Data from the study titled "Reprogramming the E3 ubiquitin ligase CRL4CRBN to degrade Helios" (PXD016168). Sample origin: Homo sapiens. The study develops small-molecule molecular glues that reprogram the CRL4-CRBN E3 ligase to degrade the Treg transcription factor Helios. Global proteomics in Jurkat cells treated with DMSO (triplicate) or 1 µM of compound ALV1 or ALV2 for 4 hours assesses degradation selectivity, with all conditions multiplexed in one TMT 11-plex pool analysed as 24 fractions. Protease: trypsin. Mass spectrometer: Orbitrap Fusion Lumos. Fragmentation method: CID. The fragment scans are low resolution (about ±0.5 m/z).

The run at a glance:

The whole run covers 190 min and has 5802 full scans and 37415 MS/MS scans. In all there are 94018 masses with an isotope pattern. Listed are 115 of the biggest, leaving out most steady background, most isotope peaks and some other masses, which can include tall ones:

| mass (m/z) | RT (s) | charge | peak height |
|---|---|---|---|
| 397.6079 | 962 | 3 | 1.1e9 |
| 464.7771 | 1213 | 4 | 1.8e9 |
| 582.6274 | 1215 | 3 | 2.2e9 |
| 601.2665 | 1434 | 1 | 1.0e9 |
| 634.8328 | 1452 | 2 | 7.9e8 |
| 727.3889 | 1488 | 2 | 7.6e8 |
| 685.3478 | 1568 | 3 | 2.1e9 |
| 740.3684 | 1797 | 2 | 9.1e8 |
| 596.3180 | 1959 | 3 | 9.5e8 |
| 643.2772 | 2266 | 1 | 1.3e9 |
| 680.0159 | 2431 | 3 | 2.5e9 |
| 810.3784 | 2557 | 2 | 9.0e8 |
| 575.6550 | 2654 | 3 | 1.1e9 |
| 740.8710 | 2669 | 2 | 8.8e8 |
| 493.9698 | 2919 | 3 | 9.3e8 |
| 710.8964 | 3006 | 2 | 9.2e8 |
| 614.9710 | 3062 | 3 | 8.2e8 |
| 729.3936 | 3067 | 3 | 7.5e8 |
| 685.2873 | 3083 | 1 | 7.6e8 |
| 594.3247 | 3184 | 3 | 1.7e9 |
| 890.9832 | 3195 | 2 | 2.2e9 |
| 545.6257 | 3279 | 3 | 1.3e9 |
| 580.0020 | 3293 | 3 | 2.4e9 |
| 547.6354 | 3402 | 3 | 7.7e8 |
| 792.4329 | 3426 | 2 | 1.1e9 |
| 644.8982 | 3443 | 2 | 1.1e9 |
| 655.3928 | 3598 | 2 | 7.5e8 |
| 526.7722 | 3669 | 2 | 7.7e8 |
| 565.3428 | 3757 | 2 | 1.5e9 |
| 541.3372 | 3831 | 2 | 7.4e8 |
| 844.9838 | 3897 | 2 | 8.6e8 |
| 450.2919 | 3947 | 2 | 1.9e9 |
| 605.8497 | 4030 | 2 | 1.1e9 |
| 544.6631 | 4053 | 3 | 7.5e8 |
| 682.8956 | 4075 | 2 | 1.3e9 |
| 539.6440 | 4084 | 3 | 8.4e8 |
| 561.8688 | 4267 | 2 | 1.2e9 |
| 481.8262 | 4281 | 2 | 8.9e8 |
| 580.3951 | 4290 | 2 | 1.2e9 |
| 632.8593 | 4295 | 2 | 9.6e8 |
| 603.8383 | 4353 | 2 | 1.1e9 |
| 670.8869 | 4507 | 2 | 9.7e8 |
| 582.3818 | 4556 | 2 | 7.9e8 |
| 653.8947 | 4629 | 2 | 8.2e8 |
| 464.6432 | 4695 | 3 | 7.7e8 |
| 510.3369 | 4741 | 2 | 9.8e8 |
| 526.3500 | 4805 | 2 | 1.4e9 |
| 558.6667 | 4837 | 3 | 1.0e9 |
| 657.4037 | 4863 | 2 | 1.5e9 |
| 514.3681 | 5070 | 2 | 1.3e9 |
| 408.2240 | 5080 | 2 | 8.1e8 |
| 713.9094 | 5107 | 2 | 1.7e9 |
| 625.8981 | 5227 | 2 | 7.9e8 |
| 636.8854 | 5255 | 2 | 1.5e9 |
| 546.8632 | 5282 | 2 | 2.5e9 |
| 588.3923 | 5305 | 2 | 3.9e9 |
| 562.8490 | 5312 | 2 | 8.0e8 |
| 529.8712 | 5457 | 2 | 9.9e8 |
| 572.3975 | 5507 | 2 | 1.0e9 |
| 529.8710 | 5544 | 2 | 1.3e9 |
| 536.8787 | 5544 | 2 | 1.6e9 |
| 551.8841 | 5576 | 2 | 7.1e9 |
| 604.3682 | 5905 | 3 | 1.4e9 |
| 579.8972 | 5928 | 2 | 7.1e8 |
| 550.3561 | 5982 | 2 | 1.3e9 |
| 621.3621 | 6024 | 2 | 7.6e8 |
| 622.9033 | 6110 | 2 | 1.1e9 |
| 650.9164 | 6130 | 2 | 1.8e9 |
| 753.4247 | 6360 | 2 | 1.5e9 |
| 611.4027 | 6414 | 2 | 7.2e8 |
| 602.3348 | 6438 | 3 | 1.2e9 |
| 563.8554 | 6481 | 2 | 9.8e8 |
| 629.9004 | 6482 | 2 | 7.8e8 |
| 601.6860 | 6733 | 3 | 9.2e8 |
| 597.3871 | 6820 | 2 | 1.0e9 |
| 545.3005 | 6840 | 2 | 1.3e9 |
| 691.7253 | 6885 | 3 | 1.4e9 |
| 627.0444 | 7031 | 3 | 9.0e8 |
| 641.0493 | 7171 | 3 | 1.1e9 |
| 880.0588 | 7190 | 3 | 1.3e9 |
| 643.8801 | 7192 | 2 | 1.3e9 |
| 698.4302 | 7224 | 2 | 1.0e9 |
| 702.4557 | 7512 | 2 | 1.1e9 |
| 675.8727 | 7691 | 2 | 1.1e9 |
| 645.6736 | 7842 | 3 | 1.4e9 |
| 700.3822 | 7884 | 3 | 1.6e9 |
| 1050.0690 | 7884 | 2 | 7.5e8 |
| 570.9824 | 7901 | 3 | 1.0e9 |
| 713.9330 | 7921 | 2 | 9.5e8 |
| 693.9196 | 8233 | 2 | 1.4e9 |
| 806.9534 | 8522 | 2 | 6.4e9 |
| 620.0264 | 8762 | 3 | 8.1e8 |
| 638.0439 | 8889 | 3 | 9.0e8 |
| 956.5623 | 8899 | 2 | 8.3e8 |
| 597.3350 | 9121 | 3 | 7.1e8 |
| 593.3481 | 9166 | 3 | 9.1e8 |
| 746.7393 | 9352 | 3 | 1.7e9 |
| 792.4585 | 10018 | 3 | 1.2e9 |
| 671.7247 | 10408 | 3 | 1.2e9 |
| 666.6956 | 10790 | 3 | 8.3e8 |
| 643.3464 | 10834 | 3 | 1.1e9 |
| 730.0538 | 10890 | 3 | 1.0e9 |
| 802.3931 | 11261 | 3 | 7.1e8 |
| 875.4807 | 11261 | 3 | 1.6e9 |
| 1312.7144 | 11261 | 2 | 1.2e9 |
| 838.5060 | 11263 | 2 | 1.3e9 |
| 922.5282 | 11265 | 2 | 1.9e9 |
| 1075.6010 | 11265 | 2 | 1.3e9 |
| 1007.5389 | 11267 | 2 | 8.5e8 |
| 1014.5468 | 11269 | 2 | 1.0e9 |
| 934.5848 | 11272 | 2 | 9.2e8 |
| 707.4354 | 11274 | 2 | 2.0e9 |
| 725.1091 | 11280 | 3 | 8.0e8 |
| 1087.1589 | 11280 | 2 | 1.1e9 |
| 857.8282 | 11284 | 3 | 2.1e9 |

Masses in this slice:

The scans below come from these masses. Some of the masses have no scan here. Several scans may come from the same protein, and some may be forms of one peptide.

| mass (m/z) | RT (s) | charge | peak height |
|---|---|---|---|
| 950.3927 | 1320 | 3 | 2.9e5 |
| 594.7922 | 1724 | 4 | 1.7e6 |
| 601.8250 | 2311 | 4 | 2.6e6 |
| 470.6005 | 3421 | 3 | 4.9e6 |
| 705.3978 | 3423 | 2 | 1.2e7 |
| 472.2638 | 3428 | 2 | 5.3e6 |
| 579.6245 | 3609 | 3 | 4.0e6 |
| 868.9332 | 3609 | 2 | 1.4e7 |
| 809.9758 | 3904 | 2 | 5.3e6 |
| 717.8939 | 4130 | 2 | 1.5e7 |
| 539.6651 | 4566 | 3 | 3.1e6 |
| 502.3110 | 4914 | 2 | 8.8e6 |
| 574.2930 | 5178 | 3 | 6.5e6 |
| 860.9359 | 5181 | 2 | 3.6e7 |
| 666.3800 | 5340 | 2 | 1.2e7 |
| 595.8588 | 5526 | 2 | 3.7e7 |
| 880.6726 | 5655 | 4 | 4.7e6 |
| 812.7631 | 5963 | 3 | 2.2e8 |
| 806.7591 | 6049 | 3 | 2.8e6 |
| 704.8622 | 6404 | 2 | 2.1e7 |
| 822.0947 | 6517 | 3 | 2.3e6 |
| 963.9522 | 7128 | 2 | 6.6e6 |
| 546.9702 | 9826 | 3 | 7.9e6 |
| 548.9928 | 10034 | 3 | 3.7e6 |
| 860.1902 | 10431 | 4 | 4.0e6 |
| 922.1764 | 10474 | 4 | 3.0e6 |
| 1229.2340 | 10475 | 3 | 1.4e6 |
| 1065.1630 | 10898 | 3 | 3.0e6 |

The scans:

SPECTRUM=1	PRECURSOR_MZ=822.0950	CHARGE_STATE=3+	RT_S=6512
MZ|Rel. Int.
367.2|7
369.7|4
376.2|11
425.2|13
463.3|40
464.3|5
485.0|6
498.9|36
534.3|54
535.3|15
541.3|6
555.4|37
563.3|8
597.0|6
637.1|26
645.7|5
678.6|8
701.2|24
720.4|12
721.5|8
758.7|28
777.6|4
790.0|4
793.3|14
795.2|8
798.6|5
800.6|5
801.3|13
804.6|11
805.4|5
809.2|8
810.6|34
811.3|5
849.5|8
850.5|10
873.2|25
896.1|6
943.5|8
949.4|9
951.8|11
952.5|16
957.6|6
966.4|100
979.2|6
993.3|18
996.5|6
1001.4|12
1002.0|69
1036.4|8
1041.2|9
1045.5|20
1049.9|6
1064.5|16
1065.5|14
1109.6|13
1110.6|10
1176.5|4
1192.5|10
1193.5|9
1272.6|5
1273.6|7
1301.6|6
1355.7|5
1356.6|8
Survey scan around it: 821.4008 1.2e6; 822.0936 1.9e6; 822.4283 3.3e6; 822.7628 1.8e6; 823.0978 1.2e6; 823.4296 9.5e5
Match: [TMT6plex]-HPVTGQFLYQDS[Formyl]NWASK[TMT6plex] [90%]
Protein: Transferrin receptor protein 1 (TFRC, P02786)
Peak assignments: 367.2 (b1) | 376.2 (y1) | 425.2 (b6^2) | 463.3 (y2) | 464.3 (b2) | 498.9 (b7^2) | 534.3 (y3) | 535.3 (y3 13C) | 555.4 (b8^2) | 563.3 (b3) | 597.0 (y8^2) | 637.1 (b9^2) | 678.6 (y9^2) | 701.2 (b10^2) | 720.4 (y4) | 758.7 (b11^2) | 849.5 (b6) | 873.2 (b13^2) | 949.4 (y6) | 951.8 (y14^2) | 966.4 (b14^2) | 996.5 (b7) | 1001.4 (b15^2 or y15^2) | 1064.5 (y7) | 1109.6 (b8) | 1110.6 (b8 13C) | 1192.5 (y8) | 1193.5 (y8 13C) | 1272.6 (b9) | 1355.7 (y9)

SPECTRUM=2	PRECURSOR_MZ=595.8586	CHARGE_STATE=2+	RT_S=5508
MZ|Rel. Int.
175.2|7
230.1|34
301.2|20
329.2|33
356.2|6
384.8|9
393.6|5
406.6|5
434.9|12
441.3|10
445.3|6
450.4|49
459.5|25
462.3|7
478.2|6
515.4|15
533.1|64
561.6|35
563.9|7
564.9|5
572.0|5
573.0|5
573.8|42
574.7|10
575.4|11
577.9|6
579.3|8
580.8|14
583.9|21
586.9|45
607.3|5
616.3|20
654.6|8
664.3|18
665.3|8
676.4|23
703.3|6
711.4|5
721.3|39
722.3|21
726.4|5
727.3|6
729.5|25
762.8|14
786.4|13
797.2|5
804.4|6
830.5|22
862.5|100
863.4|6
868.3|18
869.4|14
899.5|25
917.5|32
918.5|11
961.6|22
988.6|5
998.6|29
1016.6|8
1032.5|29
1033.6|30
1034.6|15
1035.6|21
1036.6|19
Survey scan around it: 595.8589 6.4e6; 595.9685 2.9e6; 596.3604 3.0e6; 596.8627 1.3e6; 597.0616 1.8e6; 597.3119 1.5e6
Match: [TMT6plex]-VWTITSVR [99%]
Protein: Isoform Beta of Nucleolar and coiled-body phosphoprotein 1 (NOLC1, Q14978-2)
Peak assignments: 175.2 (y1) | 301.2 (a1) | 329.2 (b1) | 445.3 (y4-NH3) | 462.3 (y4) | 515.4 (b2) | 575.4 (y5) | 586.9 (precursor-H2O^2) | 616.3 (b3) | 676.4 (y6) | 711.4 (b4-H2O) | 729.5 (b4) | 830.5 (b5) | 862.5 (y7) | 863.4 (y7 13C) | 899.5 (b6-H2O) | 917.5 (b6) | 918.5 (b6 13C) | 988.6 (a7) | 998.6 (b7-H2O) | 1016.6 (b7)

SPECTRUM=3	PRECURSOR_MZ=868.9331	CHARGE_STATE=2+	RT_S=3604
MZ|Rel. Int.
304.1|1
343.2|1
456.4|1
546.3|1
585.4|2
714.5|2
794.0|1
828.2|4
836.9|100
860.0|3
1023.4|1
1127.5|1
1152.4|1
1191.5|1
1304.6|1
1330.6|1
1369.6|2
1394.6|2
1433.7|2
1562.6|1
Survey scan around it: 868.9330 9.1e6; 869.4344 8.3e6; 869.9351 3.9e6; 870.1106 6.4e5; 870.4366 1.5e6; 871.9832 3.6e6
Match: [TMT6plex]-LLEESNM[Oxidation]ELEER [90%]
Protein: Kinesin-like protein KIF3A (KIF3A, Q9Y496)
Peak assignments: 304.1 (y2) | 343.2 (b1) | 456.4 (b2) | 546.3 (y4) | 585.4 (b3) | 714.5 (b4) | 860.0 (precursor-H2O^2) | 1191.5 (b8) | 1304.6 (b9) | 1433.7 (b10) | 1562.6 (b11)

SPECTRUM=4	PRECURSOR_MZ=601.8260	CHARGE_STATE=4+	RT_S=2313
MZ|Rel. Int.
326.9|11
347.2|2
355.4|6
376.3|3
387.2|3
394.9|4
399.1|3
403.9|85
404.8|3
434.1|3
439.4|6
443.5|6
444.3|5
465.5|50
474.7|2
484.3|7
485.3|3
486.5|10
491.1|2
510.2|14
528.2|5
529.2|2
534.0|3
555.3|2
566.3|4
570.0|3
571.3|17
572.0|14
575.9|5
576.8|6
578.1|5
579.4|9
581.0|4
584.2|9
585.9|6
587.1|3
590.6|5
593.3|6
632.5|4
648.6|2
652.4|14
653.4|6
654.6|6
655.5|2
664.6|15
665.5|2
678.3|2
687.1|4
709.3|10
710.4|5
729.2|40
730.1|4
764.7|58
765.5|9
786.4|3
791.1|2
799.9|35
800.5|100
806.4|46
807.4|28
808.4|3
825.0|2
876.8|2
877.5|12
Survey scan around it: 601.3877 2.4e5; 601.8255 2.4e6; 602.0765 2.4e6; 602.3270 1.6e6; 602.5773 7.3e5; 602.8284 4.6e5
Match: [TMT6plex]-VDQK[TMT6plex]PDWEAAPGPAHTAR [99%]
Protein: Methylcytosine dioxygenase TET3 (TET3, O43151)
Peak assignments: 326.9 (y6^2) | 347.2 (y3) | 403.9 (y8^2) | 465.5 (b4^2) | 484.3 (y4) | 485.3 (y4 13C) | 571.3 (b6^2) | 652.4 (y6) | 653.4 (y6 13C) | 664.6 (b7^2) | 709.3 (y7) | 710.4 (y7 13C) | 729.2 (b8^2) | 764.7 (b9^2) | 799.9 (b10^2) | 806.4 (y8) | 807.4 (y8 13C) | 877.5 (y9)

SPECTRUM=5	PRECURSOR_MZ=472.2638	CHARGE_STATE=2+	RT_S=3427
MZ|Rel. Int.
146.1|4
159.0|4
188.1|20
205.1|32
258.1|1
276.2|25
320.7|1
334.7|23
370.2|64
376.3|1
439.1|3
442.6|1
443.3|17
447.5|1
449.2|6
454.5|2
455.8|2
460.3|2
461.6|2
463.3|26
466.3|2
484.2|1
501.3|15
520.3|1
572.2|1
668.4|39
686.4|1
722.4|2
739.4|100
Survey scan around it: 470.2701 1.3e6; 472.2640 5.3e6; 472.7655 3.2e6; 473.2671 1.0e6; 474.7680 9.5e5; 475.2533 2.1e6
Match: [TMT6plex]-AAAPQAW [98%]
Protein: Drebrin (DBN1, Q16643)
Peak assignments: 159.0 (W immonium) | 188.1 (y1-NH3) | 205.1 (y1) | 276.2 (y2) | 443.3 (b3) | 463.3 (precursor-H2O^2) | 501.3 (y4) | 668.4 (b5) | 739.4 (b6)

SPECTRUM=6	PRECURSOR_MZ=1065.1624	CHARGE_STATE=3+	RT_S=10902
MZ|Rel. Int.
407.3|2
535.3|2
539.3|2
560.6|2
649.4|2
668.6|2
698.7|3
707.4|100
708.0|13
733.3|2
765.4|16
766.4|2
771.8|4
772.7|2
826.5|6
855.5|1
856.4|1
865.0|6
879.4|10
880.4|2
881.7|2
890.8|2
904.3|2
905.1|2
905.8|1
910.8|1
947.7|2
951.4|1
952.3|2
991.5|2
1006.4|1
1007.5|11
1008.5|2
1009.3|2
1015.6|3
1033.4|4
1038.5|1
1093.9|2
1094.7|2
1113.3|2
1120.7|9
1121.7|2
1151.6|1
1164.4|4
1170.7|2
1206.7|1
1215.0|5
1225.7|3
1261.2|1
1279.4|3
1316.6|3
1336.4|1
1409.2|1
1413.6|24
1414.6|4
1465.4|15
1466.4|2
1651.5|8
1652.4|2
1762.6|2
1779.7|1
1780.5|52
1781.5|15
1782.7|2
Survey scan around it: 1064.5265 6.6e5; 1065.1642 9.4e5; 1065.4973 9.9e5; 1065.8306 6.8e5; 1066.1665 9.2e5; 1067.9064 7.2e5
Match: [TMT6plex]-EDWDEEMDGEWEPPVIQNPEYK[TMT6plex] [99%]
Protein: Calreticulin (CALR, P27797)
Peak assignments: 539.3 (y2) | 560.6 (y7^2) | 707.4 (y10^2) | 733.3 (b10^2) | 765.4 (y4) | 766.4 (y4 13C) | 771.8 (y11^2) | 826.5 (b11^2) | 865.0 (y12^2) | 879.4 (y5) | 880.4 (y5 13C) | 904.3 (b5) | 1007.5 (y6) | 1008.5 (y6 13C) | 1015.6 (y15^2) | 1033.4 (b6) | 1093.9 (b16^2) | 1120.7 (y7) | 1121.7 (y7 13C) | 1164.4 (b7) | 1215.0 (b18^2) | 1279.4 (b8) | 1316.6 (y9) | 1413.6 (y10) | 1414.6 (y10 13C) | 1465.4 (b10) | 1466.4 (b10 13C) | 1651.5 (b11) | 1652.4 (b11 13C) | 1780.5 (b12) | 1781.5 (b12 13C)

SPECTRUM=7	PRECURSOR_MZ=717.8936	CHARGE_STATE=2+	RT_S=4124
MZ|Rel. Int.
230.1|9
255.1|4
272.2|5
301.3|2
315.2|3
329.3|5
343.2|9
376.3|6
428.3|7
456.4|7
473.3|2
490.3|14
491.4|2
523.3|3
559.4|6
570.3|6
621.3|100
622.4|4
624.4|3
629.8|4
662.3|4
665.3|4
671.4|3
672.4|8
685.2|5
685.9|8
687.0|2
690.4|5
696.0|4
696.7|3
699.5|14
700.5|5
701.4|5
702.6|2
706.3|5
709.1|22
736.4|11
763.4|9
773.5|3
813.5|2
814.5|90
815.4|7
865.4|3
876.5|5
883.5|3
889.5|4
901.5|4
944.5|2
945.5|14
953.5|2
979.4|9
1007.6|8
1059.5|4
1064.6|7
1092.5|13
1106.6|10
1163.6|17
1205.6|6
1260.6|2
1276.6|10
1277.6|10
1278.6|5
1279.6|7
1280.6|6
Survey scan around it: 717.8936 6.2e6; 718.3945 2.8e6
Match: [TMT6plex]-LLNEN[Deamidated]SYVPR [99%]
Protein: Transferrin receptor protein 1 (TFRC, P02786)
Peak assignments: 255.1 (y2-NH3) | 272.2 (y2) | 315.2 (a1) | 343.2 (b1) | 428.3 (a2) | 456.4 (b2) | 490.3 (y8^2) | 570.3 (b3) | 621.3 (y5) | 622.4 (y5 13C) | 671.4 (a4) | 699.5 (b4) | 700.5 (b4 13C) | 709.1 (precursor-H2O^2) | 736.4 (y6) | 814.5 (b5) | 815.4 (b5 13C) | 865.4 (y7) | 883.5 (b6-H2O) | 901.5 (b6) | 979.4 (y8) | 1064.6 (b7) | 1092.5 (y9) | 1163.6 (b8) | 1260.6 (b9)

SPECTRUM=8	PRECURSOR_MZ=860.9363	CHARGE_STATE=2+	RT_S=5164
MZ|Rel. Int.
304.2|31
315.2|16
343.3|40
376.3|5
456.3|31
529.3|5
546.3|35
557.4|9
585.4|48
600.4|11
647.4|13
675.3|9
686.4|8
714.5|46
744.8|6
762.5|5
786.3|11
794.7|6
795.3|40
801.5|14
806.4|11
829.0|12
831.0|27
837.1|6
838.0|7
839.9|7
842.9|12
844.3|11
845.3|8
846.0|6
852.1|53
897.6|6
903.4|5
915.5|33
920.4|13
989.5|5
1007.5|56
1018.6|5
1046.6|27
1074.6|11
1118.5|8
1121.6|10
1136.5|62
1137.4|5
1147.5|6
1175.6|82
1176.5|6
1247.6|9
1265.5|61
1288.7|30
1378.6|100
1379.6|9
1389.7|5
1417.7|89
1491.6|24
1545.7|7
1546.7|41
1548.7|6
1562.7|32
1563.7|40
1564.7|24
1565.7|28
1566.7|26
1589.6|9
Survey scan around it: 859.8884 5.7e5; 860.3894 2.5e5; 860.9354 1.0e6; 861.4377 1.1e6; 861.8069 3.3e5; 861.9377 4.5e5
Compared with scan 3, this peptide measures about 15.99 Da lighter. The peaks in common include that scan's b1, b2, b3, b4, y2 and y4. Moved by the same mass: scan 3's b8 to 1175.6, b9 to 1288.7, b10 to 1417.7, b11 to 1546.7.
Match: [TMT6plex]-LLEESNMELEER [99%]
Protein: Kinesin-like protein KIF3A (KIF3A, Q9Y496)
Peak assignments: 304.2 (y2) | 315.2 (a1) | 343.3 (b1) | 456.3 (b2) | 529.3 (y4-NH3) | 546.3 (y4) | 557.4 (a3) | 585.4 (b3) | 675.3 (y5) | 686.4 (a4) | 714.5 (b4) | 801.5 (b5) | 806.4 (y6) | 852.1 (precursor-H2O^2) | 897.6 (b6-H2O) | 903.4 (y7-NH3) | 915.5 (b6) | 920.4 (y7) | 989.5 (y8-H2O) | 1007.5 (y8) | 1018.6 (a7) | 1046.6 (b7) | 1118.5 (y9-H2O) | 1136.5 (y9) | 1137.4 (y9 13C) | 1147.5 (a8) | 1175.6 (b8) | 1176.5 (b8 13C) | 1247.6 (y10-H2O) | 1265.5 (y10) | 1288.7 (b9) | 1378.6 (y11) | 1379.6 (y11 13C) | 1389.7 (a10) | 1417.7 (b10) | 1546.7 (b11)

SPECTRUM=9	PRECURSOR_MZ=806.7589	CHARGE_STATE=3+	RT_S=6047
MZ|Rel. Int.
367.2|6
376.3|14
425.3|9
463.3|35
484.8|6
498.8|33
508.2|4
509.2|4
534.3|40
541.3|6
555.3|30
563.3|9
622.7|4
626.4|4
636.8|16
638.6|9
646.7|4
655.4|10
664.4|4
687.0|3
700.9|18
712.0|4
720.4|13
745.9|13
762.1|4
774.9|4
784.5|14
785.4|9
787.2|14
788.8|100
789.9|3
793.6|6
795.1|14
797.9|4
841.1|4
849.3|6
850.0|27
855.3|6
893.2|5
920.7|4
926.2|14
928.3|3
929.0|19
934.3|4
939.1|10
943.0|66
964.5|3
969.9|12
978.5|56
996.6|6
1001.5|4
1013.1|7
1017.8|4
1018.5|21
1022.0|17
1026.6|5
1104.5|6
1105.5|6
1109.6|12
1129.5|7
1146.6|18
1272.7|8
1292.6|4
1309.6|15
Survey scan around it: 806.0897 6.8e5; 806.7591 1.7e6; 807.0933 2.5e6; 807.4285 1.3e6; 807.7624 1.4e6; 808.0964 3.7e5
Compared with scan 1, this peptide measures about 46.01 Da lighter. Recurring here: that scan's b8^2, b9, b9^2, b10^2, y1, y2, y3 and y4. Shifted by that mass, divided by the ion's charge: scan 1's b14^2 to 943.0, y7 to 1018.5, y8 to 1146.6, y9 to 1309.6, y9^2 to 655.4.
Match: [TMT6plex]-HPVTGQFLYQD[Dehydrated]SNWASK[TMT6plex] [65%]; [TMT6plex]-HPVTGQFLYQDS[Dehydrated]NWASK[TMT6plex] [25%]
Too few site-determining ions to place the modification firmly.
Protein: Transferrin receptor protein 1 (TFRC, P02786)
Peak assignments, taking the likeliest candidate: 367.2 (b1) | 376.3 (y1) | 425.3 (b6^2) | 463.3 (y2) | 498.8 (b7^2) | 534.3 (y3) | 555.3 (b8^2) | 563.3 (b3) | 636.8 (b9^2) | 655.4 (y9^2) | 664.4 (b4) | 700.9 (b10^2) | 712.0 (y10^2) | 720.4 (y4) | 943.0 (b14^2) | 996.6 (b7) | 1001.5 (y7-NH3) | 1018.5 (y7) | 1022.0 (b16^2) | 1026.6 (y16^2) | 1109.6 (b8) | 1146.6 (y8) | 1272.7 (b9) | 1292.6 (y9-NH3) | 1309.6 (y9)

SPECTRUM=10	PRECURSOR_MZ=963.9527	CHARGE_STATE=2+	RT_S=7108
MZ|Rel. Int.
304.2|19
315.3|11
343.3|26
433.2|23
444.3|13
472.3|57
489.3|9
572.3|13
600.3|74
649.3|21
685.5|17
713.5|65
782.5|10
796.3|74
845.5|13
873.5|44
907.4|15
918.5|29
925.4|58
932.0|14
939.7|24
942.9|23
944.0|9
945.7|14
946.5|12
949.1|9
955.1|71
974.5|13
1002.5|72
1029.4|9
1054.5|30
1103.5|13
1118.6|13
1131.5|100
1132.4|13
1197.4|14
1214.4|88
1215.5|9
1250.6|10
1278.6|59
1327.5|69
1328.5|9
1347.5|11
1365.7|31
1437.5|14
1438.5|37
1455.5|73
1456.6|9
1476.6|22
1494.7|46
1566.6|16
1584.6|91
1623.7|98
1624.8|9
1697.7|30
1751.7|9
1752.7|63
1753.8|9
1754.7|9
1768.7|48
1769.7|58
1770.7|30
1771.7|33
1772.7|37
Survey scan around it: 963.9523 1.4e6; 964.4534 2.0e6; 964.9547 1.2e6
Match: [TMT6plex]-LEQLC[Carbamidomethyl]EEFSEEER [99%]
Protein: Gametogenetin-binding protein 2 (GGNBP2, Q9H3C7)
Peak assignments: 304.2 (y2) | 315.3 (a1) | 343.3 (b1) | 433.2 (y3) | 444.3 (a2) | 472.3 (b2) | 572.3 (a3) | 600.3 (b3) | 649.3 (y5) | 685.5 (a4) | 713.5 (b4) | 796.3 (y6) | 845.5 (a5) | 873.5 (b5) | 907.4 (y7-H2O) | 925.4 (y7) | 955.1 (precursor-H2O^2) | 974.5 (a6) | 1002.5 (b6) | 1054.5 (y8) | 1131.5 (b7) | 1132.4 (b7 13C) | 1197.4 (y9-NH3) | 1214.4 (y9) | 1215.5 (y9 13C) | 1250.6 (a8) | 1278.6 (b8) | 1327.5 (y10) | 1328.5 (y10 13C) | 1365.7 (b9) | 1437.5 (y11-H2O) | 1455.5 (y11) | 1456.6 (y11 13C) | 1476.6 (b10-H2O) | 1494.7 (b10) | 1566.6 (y12-H2O) | 1584.6 (y12) | 1623.7 (b11) | 1624.8 (b11 13C) | 1752.7 (b12) | 1753.8 (b12 13C)

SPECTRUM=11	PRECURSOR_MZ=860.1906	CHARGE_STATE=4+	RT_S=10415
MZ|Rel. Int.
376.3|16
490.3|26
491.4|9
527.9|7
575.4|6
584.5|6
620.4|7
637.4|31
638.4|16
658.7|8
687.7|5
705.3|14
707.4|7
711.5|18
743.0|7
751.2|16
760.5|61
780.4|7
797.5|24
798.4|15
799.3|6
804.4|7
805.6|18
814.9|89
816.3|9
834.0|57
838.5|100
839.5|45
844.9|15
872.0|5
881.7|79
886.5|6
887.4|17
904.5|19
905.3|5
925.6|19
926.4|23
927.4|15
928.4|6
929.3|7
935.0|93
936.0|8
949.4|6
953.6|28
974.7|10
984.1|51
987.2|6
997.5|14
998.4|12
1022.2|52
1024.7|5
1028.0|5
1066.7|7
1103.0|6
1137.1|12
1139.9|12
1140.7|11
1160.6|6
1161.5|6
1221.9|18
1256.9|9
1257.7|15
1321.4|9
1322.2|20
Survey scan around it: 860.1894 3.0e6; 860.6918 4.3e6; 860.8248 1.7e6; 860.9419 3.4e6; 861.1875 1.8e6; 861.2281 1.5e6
Match: [TMT6plex]-NSVTFVAEQVSHHPPISAFYAEC[Carbamidomethyl]FNK[TMT6plex] [99%]
Protein: Oxysterol-binding protein-related protein 9 (OSBPL9, Q96SU4)
Peak assignments: 376.3 (y1) | 490.3 (y2) | 491.4 (y2 13C) | 620.4 (y3-NH3) | 637.4 (y3) | 638.4 (y3 13C) | 780.4 (y4-NH3) | 797.5 (y4) | 798.4 (y4 13C) | 838.5 (y12^2 or b21^3) | 887.4 (y13^2 or y21^3) | 926.4 (y5) | 927.4 (y5 13C) | 987.2 (b16^2) | 997.5 (y6) | 1139.9 (b19^2) | 1160.6 (y7) | 1256.9 (b21^2) | 1321.4 (b22^2)

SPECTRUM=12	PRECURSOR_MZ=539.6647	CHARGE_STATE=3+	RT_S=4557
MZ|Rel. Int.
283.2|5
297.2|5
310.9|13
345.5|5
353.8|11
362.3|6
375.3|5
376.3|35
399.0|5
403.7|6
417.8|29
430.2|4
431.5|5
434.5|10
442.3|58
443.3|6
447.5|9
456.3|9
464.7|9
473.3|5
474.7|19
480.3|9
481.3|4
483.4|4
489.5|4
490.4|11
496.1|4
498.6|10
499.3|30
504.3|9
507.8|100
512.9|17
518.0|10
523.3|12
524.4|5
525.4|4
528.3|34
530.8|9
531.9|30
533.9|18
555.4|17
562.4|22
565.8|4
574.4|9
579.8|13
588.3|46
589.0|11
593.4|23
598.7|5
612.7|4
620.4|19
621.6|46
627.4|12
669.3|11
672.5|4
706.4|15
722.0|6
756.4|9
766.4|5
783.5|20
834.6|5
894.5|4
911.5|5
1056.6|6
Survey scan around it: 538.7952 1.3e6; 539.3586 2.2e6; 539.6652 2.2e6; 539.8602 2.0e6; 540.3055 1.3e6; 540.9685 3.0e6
Match: [TMT6plex]-HLLLQNNLPAVR [99%]
Protein: T-complex protein 1 subunit epsilon (CCT5, P48643)
Peak assignments: 297.2 (b3^2) | 353.8 (b4^2) | 417.8 (b5^2) | 442.3 (y4) | 443.3 (y4 13C) | 456.3 (y8^2) | 474.7 (b6^2) | 480.3 (b2) | 512.9 (y9^2) | 531.9 (b7^2) | 533.9 (precursor-H2O^3) | 555.4 (y5) | 579.8 (b8-NH3^2 or b8-H2O^2) | 588.3 (b8^2) | 593.4 (b3) | 669.3 (y6) | 672.5 (b10^2) | 706.4 (b4) | 722.0 (b11^2) | 766.4 (y7-NH3) | 783.5 (y7) | 834.6 (b5) | 894.5 (y8-NH3) | 911.5 (y8)

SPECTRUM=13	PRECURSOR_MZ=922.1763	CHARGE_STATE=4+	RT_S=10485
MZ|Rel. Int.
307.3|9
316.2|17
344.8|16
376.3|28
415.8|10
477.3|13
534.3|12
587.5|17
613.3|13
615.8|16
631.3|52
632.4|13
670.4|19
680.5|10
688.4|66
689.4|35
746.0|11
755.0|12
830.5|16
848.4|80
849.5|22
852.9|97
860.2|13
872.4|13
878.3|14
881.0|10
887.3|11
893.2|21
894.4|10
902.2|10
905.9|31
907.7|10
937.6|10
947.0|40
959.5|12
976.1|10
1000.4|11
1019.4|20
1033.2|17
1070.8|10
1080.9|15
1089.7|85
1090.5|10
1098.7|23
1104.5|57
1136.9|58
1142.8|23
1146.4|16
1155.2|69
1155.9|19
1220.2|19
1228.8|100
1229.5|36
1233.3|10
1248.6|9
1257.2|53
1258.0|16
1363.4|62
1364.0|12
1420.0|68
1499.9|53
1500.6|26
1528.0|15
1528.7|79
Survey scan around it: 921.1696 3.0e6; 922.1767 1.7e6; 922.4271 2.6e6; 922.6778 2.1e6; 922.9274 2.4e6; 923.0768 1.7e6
Match: LFPNSLDQTDMHGDSEYNIMFGPDIC[Carbamidomethyl]GPGTK[TMT6plex] [99%]
Protein: Calreticulin (CALR, P27797)
Peak assignments: 316.2 (y4^2) | 344.8 (y5^2) | 376.3 (y1) | 477.3 (y2) | 534.3 (y3) | 587.5 (y9^2) | 613.3 (y4-H2O) | 615.8 (y10^2) | 631.3 (y4) | 632.4 (y4 13C) | 670.4 (y5-H2O) | 688.4 (y5) | 689.4 (y5 13C) | 755.0 (y12^2) | 848.4 (y6) | 849.5 (y6 13C) | 976.1 (b17^2) | 1033.2 (b18^2) | 1089.7 (b19^2) | 1142.8 (y29^3) | 1155.2 (b20^2) | 1228.8 (b21^2) | 1257.2 (b22^2) | 1363.4 (b24^2) | 1420.0 (b25^2) | 1499.9 (b26^2) | 1528.0 (b27^2)

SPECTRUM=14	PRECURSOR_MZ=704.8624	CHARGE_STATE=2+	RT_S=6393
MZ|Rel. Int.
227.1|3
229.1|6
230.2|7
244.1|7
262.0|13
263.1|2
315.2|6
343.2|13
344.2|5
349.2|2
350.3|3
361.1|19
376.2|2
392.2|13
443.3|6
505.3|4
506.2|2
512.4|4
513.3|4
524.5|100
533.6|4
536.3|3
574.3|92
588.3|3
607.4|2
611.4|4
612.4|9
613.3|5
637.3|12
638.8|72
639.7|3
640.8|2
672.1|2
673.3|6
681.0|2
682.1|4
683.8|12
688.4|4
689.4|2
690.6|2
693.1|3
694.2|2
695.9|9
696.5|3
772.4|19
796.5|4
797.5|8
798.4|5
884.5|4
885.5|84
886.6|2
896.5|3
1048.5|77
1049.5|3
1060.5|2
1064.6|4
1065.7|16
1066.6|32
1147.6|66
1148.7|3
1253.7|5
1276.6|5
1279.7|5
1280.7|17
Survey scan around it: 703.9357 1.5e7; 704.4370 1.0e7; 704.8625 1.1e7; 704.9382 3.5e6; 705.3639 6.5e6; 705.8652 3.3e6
Match: [TMT6plex]-DENLALYVEN [99%]
Protein: Transferrin receptor protein 1 (TFRC, P02786)
Peak assignments: 244.1 (y2-H2O) | 262.0 (y2) | 343.2 (y3-H2O) | 361.1 (y3) | 588.3 (b3) | 637.3 (y5) | 673.3 (a4) | 695.9 (precursor-H2O^2) | 772.4 (b5) | 885.5 (b6) | 886.6 (b6 13C) | 1048.5 (b7) | 1049.5 (b7 13C) | 1064.6 (y9) | 1147.6 (b8) | 1148.7 (b8 13C) | 1276.6 (b9)

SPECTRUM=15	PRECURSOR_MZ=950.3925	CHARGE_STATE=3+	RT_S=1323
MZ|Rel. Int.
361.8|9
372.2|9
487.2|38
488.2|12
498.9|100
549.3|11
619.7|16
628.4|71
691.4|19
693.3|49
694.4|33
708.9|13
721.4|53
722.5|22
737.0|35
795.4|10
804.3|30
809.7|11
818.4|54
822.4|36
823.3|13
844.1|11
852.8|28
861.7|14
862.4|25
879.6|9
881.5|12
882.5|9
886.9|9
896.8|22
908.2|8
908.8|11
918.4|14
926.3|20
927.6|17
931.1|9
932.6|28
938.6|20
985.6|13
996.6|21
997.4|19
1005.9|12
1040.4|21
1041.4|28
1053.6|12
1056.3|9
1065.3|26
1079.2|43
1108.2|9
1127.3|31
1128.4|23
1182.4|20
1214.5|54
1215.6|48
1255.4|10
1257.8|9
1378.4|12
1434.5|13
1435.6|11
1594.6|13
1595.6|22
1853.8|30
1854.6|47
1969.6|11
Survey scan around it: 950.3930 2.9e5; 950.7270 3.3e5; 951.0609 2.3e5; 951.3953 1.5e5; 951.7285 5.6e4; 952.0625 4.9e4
Match: [TMT6plex]-GLSPHC[Carbamidomethyl]N[Deamidated]GSDC[Carbamidomethyl]GYSSSMEGSETGSR [90%]
Protein: Gametogenetin-binding protein 2 (GGNBP2, Q9H3C7)
Peak assignments: 372.2 (a2) | 487.2 (b3) | 488.2 (b3 13C) | 498.9 (b7^2) | 549.3 (y5) | 628.4 (b10^2) | 693.3 (y7) | 721.4 (b5) | 722.5 (b5 13C) | 737.0 (b12^2) | 804.3 (y8-H2O) | 818.4 (b13^2) | 822.4 (y8) | 823.3 (y8 13C) | 852.8 (b14-H2O^2) | 861.7 (b14^2) | 881.5 (b6) | 896.8 (b15-NH3^2 or b15-H2O^2) | 918.4 (y18-H2O^2) | 996.6 (b7) | 1005.9 (b17-NH3^2 or b17-H2O^2) | 1040.4 (y10) | 1053.6 (b8) | 1056.3 (y20-NH3^2 or y20-H2O^2) | 1065.3 (y20^2) | 1079.2 (b18^2) | 1127.3 (y11) | 1128.4 (y11 13C) | 1182.4 (y22^2) | 1214.5 (y12) | 1434.5 (y14) | 1435.6 (y14 13C) | 1594.6 (y15) | 1853.8 (y18)

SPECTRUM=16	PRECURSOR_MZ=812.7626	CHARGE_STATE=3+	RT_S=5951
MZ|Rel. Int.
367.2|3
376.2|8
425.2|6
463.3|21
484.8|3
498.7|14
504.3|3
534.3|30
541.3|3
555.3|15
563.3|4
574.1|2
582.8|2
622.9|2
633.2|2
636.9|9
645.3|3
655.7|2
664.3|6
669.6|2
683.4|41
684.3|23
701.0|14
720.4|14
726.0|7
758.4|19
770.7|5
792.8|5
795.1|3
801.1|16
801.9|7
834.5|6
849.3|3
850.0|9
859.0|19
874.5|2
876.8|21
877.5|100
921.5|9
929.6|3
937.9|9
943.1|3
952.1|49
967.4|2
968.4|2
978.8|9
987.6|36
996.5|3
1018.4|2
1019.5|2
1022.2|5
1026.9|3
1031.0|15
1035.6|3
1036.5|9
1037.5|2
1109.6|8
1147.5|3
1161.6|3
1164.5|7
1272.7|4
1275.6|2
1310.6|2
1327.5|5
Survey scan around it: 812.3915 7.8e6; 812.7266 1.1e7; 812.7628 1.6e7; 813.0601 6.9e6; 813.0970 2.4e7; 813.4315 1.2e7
Against scan 1, this peptide measures about 28.00 Da lighter. Recurring here: that scan's b9, b9^2, b10^2, b11^2, y1, y2, y3 and y4. Moved by the same mass, divided by the ion's charge: that scan's b13^2 to 859.0, b14^2 to 952.1, y6 to 921.5, y7 to 1036.5, y8 to 1164.5.
Match: [TMT6plex]-HPVTGQFLYQDSNWASK[TMT6plex] [99%]
Protein: Transferrin receptor protein 1 (TFRC, P02786)
Peak assignments: 367.2 (b1) | 376.2 (y1) | 425.2 (b6^2) | 463.3 (y2) | 498.7 (b7^2) | 534.3 (y3) | 555.3 (b8^2) | 563.3 (b3) | 636.9 (b9^2) | 701.0 (b10^2) | 720.4 (y4) | 758.4 (b11^2) | 834.5 (y5) | 850.0 (b13-H2O^2 or y12-NH3^2) | 859.0 (b13^2) | 921.5 (y6) | 937.9 (y14^2) | 952.1 (b14^2) | 996.5 (b7) | 1019.5 (y7-NH3) | 1031.0 (b16^2) | 1035.6 (y16^2) | 1036.5 (y7) | 1037.5 (y7 13C) | 1109.6 (b8) | 1164.5 (y8) | 1272.7 (b9) | 1327.5 (y9)

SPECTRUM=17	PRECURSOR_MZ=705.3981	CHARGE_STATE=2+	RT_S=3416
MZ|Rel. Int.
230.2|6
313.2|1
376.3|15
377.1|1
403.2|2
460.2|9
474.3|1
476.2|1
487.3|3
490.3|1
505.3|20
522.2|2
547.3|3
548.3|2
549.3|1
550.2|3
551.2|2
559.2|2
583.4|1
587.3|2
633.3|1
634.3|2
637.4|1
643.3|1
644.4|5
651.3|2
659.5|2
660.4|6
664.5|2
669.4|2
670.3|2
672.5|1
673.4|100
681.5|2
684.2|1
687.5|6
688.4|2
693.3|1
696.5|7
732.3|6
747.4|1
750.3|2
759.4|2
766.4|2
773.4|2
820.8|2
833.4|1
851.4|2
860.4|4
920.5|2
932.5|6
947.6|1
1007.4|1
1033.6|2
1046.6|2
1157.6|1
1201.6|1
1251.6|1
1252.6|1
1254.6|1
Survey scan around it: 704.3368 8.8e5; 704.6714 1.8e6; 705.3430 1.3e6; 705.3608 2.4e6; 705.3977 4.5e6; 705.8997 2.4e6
Match: [TMT6plex]-M[Oxidation]IFEGPNK[TMT6plex] [90%]
Protein: Pre-mRNA cleavage complex 2 protein Pcf11 (PCF11, O94913)
Peak assignments: 376.3 (y1) | 644.4 (y4) | 696.5 (precursor-H2O^2) | 766.4 (b4) | 1033.6 (y7)

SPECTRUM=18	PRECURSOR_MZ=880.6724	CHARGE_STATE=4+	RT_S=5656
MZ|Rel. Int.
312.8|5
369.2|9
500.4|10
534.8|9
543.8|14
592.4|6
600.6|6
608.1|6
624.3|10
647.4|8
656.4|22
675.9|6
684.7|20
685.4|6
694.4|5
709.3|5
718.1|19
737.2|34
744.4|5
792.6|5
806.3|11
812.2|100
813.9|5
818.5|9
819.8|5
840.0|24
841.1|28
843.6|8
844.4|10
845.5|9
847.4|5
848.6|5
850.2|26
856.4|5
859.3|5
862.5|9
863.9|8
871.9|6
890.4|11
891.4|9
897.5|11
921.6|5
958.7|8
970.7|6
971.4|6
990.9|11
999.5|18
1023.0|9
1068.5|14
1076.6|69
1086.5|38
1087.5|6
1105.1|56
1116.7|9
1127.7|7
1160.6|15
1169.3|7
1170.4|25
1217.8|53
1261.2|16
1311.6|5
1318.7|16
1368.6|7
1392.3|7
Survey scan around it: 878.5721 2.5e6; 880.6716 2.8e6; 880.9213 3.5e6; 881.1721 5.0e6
Match: [TMT6plex]-HEQIFDSPQGPNFN[Deamidated]GPHGPGNQSFSNPLNR [85%]; something unlisted [15%]
Protein: Pre-mRNA cleavage complex 2 protein Pcf11 (PCF11, O94913)
Peak assignments: 312.8 (b3^2) | 369.2 (b4^2) | 500.4 (b6^2) | 543.8 (b7^2) | 592.4 (b8^2) | 624.3 (b3) | 656.4 (b9^2) | 684.7 (b10^2) | 694.4 (y13^2) | 718.1 (y20^3) | 737.2 (y21^3 or b4) | 840.0 (y16^2) | 841.1 (y24^3) | 847.4 (y7) | 863.9 (b13^2) | 897.5 (y17^2) | 921.6 (b14^2) | 999.5 (b6) | 1068.5 (b7-H2O) | 1076.6 (y20^2) | 1086.5 (b7) | 1087.5 (b7 13C) | 1105.1 (y21^2) | 1169.3 (y22^2) | 1217.8 (y23^2) | 1261.2 (y24^2) | 1311.6 (b9) | 1318.7 (y25^2) | 1368.6 (b10) | 1392.3 (y26^2)

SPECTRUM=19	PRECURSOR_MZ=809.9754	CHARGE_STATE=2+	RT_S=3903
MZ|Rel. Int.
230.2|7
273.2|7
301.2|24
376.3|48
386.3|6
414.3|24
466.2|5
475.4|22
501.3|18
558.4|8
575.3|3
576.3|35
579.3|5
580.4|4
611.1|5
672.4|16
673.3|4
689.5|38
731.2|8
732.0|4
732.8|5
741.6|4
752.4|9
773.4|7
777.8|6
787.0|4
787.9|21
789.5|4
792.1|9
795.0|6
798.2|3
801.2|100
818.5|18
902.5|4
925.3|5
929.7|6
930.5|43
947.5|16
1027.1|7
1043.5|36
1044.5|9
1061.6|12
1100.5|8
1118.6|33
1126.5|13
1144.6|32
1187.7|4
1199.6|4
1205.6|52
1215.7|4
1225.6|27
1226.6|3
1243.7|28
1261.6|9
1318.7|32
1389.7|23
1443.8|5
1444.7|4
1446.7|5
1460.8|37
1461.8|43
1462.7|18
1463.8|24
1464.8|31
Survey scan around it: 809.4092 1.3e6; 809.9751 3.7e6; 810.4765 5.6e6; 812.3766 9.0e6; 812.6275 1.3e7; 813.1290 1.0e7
Match: [TMT6plex]-ALSGNEELTVK[TMT6plex] [99%]
Protein: Endoplasmin (HSP90B1, P14625)
Peak assignments: 273.2 (a1) | 301.2 (b1) | 376.3 (y1) | 386.3 (a2) | 414.3 (b2) | 475.4 (y2) | 501.3 (b3) | 576.3 (y3) | 672.4 (b5) | 673.3 (b5 13C) | 689.5 (y4) | 773.4 (a6) | 801.2 (precursor-H2O^2) | 818.5 (y5) | 902.5 (a7) | 929.7 (y6-H2O) | 930.5 (b7) | 947.5 (y6) | 1043.5 (b8) | 1061.6 (y7) | 1100.5 (y8-H2O) | 1118.6 (y8) | 1126.5 (b9-H2O) | 1144.6 (b9) | 1187.7 (y9-H2O) | 1205.6 (y9) | 1215.7 (a10) | 1225.6 (b10-H2O) | 1243.7 (b10) | 1318.7 (y10)

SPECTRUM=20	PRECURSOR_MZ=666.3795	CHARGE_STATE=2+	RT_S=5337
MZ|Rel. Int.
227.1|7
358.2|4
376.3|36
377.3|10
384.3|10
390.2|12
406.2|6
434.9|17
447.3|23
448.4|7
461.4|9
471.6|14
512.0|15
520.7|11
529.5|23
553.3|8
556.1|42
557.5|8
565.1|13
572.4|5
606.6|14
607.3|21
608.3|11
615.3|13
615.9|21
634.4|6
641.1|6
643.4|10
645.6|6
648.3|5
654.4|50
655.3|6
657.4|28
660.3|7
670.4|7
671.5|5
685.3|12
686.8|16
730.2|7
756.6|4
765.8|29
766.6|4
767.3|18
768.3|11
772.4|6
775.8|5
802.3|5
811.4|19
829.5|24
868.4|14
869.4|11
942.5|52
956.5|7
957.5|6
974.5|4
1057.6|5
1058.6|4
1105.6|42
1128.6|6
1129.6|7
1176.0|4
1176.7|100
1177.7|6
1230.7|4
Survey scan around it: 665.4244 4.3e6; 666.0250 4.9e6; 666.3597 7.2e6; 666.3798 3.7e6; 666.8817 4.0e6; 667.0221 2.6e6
Match: [TMT6plex]-QLTLSGIYAH [99%]
Protein: Forkhead box protein K1 (FOXK1, P85037)
Peak assignments: 227.1 (y2) | 358.2 (b1) | 390.2 (y3) | 572.4 (b3) | 685.3 (b4) | 772.4 (b5) | 811.4 (b6-H2O) | 829.5 (b6) | 942.5 (b7) | 956.5 (y9-H2O) | 957.5 (y9-H2O 13C) | 974.5 (y9) | 1105.6 (b8) | 1176.7 (b9) | 1177.7 (b9 13C)

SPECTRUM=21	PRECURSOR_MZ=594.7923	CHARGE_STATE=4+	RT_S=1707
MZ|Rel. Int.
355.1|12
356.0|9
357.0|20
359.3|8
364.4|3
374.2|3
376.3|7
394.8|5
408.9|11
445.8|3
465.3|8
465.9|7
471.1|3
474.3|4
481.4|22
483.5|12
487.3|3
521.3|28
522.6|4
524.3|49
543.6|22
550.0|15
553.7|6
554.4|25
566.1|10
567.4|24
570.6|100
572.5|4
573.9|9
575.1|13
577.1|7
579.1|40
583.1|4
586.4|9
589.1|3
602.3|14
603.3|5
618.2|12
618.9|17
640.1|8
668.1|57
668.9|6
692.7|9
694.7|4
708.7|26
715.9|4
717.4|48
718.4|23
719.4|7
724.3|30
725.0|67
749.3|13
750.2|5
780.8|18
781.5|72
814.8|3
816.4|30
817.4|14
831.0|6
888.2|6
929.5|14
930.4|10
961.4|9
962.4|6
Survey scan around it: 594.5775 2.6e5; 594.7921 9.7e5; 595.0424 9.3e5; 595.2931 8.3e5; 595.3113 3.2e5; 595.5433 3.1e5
Match: [TMT6plex]-DEQDVLLVHHPDM[Oxidation]PENSR [99%]
Protein: GTPase Era, mitochondrial (ERAL1, O75616)
Peak assignments: 376.3 (y3) | 474.3 (b2) | 481.4 (y8^2) | 483.5 (y12^3) | 487.3 (y4-H2O) | 543.6 (b12^3) | 550.0 (y9^2) | 602.3 (y5 or b3) | 618.2 (y10^2) | 668.1 (y11^2) | 708.7 (b10^2) | 717.4 (b4) | 718.4 (b4 13C) | 724.3 (y12^2) | 749.3 (y6) | 750.2 (y6 13C) | 780.8 (y13^2) | 816.4 (b5) | 817.4 (b5 13C) | 929.5 (b6) | 930.4 (b6 13C) | 961.4 (y8) | 962.4 (y8 13C)

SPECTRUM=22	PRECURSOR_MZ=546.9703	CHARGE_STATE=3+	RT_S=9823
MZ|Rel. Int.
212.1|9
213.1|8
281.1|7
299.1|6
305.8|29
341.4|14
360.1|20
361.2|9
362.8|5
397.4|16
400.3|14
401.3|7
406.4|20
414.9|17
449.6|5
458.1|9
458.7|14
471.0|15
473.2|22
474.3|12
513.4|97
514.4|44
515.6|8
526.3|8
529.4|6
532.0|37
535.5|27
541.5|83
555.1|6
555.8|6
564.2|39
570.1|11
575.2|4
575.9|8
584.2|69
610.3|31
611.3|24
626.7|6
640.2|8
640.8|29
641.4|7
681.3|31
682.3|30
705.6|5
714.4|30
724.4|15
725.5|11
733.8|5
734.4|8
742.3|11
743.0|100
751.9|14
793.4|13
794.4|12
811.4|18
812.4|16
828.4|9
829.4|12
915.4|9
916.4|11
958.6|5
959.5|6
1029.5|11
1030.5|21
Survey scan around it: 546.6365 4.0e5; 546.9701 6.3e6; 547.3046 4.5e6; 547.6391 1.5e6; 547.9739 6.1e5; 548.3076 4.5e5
Match: [TMT6plex]-GIIPNSFAHIFGH [99%]
Protein: Kinesin-like protein KIF3A (KIF3A, Q9Y496)
Peak assignments: 213.1 (y2) | 341.4 (y6^2) | 360.1 (y3) | 397.4 (b6-H2O^2) | 400.3 (b2) | 406.4 (b6^2) | 414.9 (y7^2) | 458.1 (y8^2) | 473.2 (y4) | 513.4 (b3) | 514.4 (b3 13C) | 564.2 (y10^2) | 584.2 (b9^2) | 610.3 (y5) | 640.8 (b10^2) | 681.3 (y6) | 724.4 (b5) | 742.3 (b12^2) | 811.4 (b6) | 828.4 (y7) | 915.4 (y8) | 958.6 (b7) | 1029.5 (y9)

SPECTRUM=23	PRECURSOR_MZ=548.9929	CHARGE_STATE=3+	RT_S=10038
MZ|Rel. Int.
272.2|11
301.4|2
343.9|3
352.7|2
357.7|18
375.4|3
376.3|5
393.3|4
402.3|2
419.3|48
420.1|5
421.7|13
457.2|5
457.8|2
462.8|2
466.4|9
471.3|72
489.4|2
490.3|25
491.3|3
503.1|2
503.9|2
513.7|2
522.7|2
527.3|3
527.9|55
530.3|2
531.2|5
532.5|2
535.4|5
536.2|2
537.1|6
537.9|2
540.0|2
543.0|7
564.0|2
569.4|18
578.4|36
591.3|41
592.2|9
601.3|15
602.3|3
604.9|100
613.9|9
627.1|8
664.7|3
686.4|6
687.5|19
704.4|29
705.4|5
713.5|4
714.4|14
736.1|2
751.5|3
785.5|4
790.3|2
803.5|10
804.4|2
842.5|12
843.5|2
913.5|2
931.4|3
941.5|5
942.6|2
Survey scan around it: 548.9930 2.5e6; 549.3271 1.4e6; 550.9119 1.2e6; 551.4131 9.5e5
Match: [TMT6plex]-VGSGAIQVLTAFPR [99%]
Protein: Methylcytosine dioxygenase TET3 (TET3, O43151)
Peak assignments: 272.2 (y2) | 357.7 (b6^2) | 419.3 (y3) | 420.1 (y3 13C) | 421.7 (b7^2) | 466.4 (y8^2) | 471.3 (b8^2) | 490.3 (y4) | 491.3 (y4 13C) | 522.7 (y9^2) | 527.9 (b9^2) | 530.3 (b4) | 569.4 (b10-H2O^2) | 578.4 (b10^2) | 591.3 (y5) | 592.2 (y5 13C) | 601.3 (b5) | 602.3 (b5 13C) | 604.9 (b11-H2O^2) | 613.9 (b11^2) | 687.5 (b12^2 or y6-NH3) | 704.4 (y6) | 705.4 (y6 13C) | 714.4 (b6) | 736.1 (b13^2) | 785.5 (y7-H2O) | 803.5 (y7) | 804.4 (y7 13C) | 842.5 (b7) | 843.5 (b7 13C) | 941.5 (b8) | 942.6 (b8 13C)

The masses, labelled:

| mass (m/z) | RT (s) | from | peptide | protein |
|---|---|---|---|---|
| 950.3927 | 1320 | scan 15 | [TMT6plex]-GLSPHC[Carbamidomethyl]N[Deamidated]GSDC[Carbamidomethyl]GYSSSMEGSETGSR | GGNBP2 |
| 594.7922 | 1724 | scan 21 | [TMT6plex]-DEQDVLLVHHPDM[Oxidation]PENSR | ERAL1 |
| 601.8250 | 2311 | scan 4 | [TMT6plex]-VDQK[TMT6plex]PDWEAAPGPAHTAR | TET3 |
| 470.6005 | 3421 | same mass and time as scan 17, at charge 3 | [TMT6plex]-M[Oxidation]IFEGPNK[TMT6plex] | PCF11 |
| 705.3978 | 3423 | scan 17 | [TMT6plex]-M[Oxidation]IFEGPNK[TMT6plex] | PCF11 |
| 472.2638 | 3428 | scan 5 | [TMT6plex]-AAAPQAW | DBN1 |
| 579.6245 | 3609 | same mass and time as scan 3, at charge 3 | [TMT6plex]-LLEESNM[Oxidation]ELEER | KIF3A |
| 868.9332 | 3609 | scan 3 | [TMT6plex]-LLEESNM[Oxidation]ELEER | KIF3A |
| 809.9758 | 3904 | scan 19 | [TMT6plex]-ALSGNEELTVK[TMT6plex] | HSP90B1 |
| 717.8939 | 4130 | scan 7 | [TMT6plex]-LLNEN[Deamidated]SYVPR | TFRC |
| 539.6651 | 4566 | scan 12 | [TMT6plex]-HLLLQNNLPAVR | CCT5 |
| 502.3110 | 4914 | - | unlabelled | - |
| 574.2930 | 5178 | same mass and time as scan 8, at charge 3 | [TMT6plex]-LLEESNMELEER | KIF3A |
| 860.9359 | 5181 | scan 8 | [TMT6plex]-LLEESNMELEER | KIF3A |
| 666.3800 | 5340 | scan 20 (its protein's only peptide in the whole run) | [TMT6plex]-QLTLSGIYAH | FOXK1 (rests on one peptide) |
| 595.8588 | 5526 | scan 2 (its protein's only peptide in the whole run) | [TMT6plex]-VWTITSVR | NOLC1 (rests on one peptide) |
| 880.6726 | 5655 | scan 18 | [TMT6plex]-HEQIFDSPQGPNFN[Deamidated]GPHGPGNQSFSNPLNR | PCF11 |
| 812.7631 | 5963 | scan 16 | [TMT6plex]-HPVTGQFLYQDSNWASK[TMT6plex] | TFRC |
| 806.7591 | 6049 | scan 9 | [TMT6plex]-HPVTGQFLYQD[Dehydrated]SNWASK[TMT6plex] (site uncertain) | TFRC |
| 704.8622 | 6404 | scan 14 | [TMT6plex]-DENLALYVEN | TFRC |
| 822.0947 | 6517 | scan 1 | [TMT6plex]-HPVTGQFLYQDS[Formyl]NWASK[TMT6plex] | TFRC |
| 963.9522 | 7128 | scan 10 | [TMT6plex]-LEQLC[Carbamidomethyl]EEFSEEER | GGNBP2 |
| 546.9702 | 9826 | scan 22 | [TMT6plex]-GIIPNSFAHIFGH | KIF3A |
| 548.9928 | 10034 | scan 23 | [TMT6plex]-VGSGAIQVLTAFPR | TET3 |
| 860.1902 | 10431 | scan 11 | [TMT6plex]-NSVTFVAEQVSHHPPISAFYAEC[Carbamidomethyl]FNK[TMT6plex] | OSBPL9 |
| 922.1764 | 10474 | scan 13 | LFPNSLDQTDMHGDSEYNIMFGPDIC[Carbamidomethyl]GPGTK[TMT6plex] | CALR |
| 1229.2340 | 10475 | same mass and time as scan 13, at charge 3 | LFPNSLDQTDMHGDSEYNIMFGPDIC[Carbamidomethyl]GPGTK[TMT6plex] | CALR |
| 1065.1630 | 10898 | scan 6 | [TMT6plex]-EDWDEEMDGEWEPPVIQNPEYK[TMT6plex] | CALR |

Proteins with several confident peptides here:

- Scans 1, 7, 9, 14 and 16: 3 peptides of Transferrin receptor protein 1 (TFRC, P02786). These scans cover residues 146-155, 162-171 and 515-531 of its 760 residues.
- Scans 3, 8 and 22: 2 peptides of Kinesin-like protein KIF3A (KIF3A, Q9Y496). These scans cover residues 121-133 and 496-507 of its 699 residues.
- Scans 4 and 23: 2 peptides of Methylcytosine dioxygenase TET3 (TET3, O43151). These scans cover residues 176-193 and 1134-1147 of its 1795 residues.
- Scans 6 and 13: 2 peptides of Calreticulin (CALR, P27797). These scans cover residues 112-142 and 251-272 of its 417 residues.
- Scans 10 and 15: 2 peptides of Gametogenetin-binding protein 2 (GGNBP2, Q9H3C7). These scans cover residues 352-364 and 456-480 of its 697 residues.
- Scans 17 and 18: 2 peptides of Pre-mRNA cleavage complex 2 protein Pcf11 (PCF11, O94913). These scans cover residues 768-775 and 1155-1184 of its 1555 residues.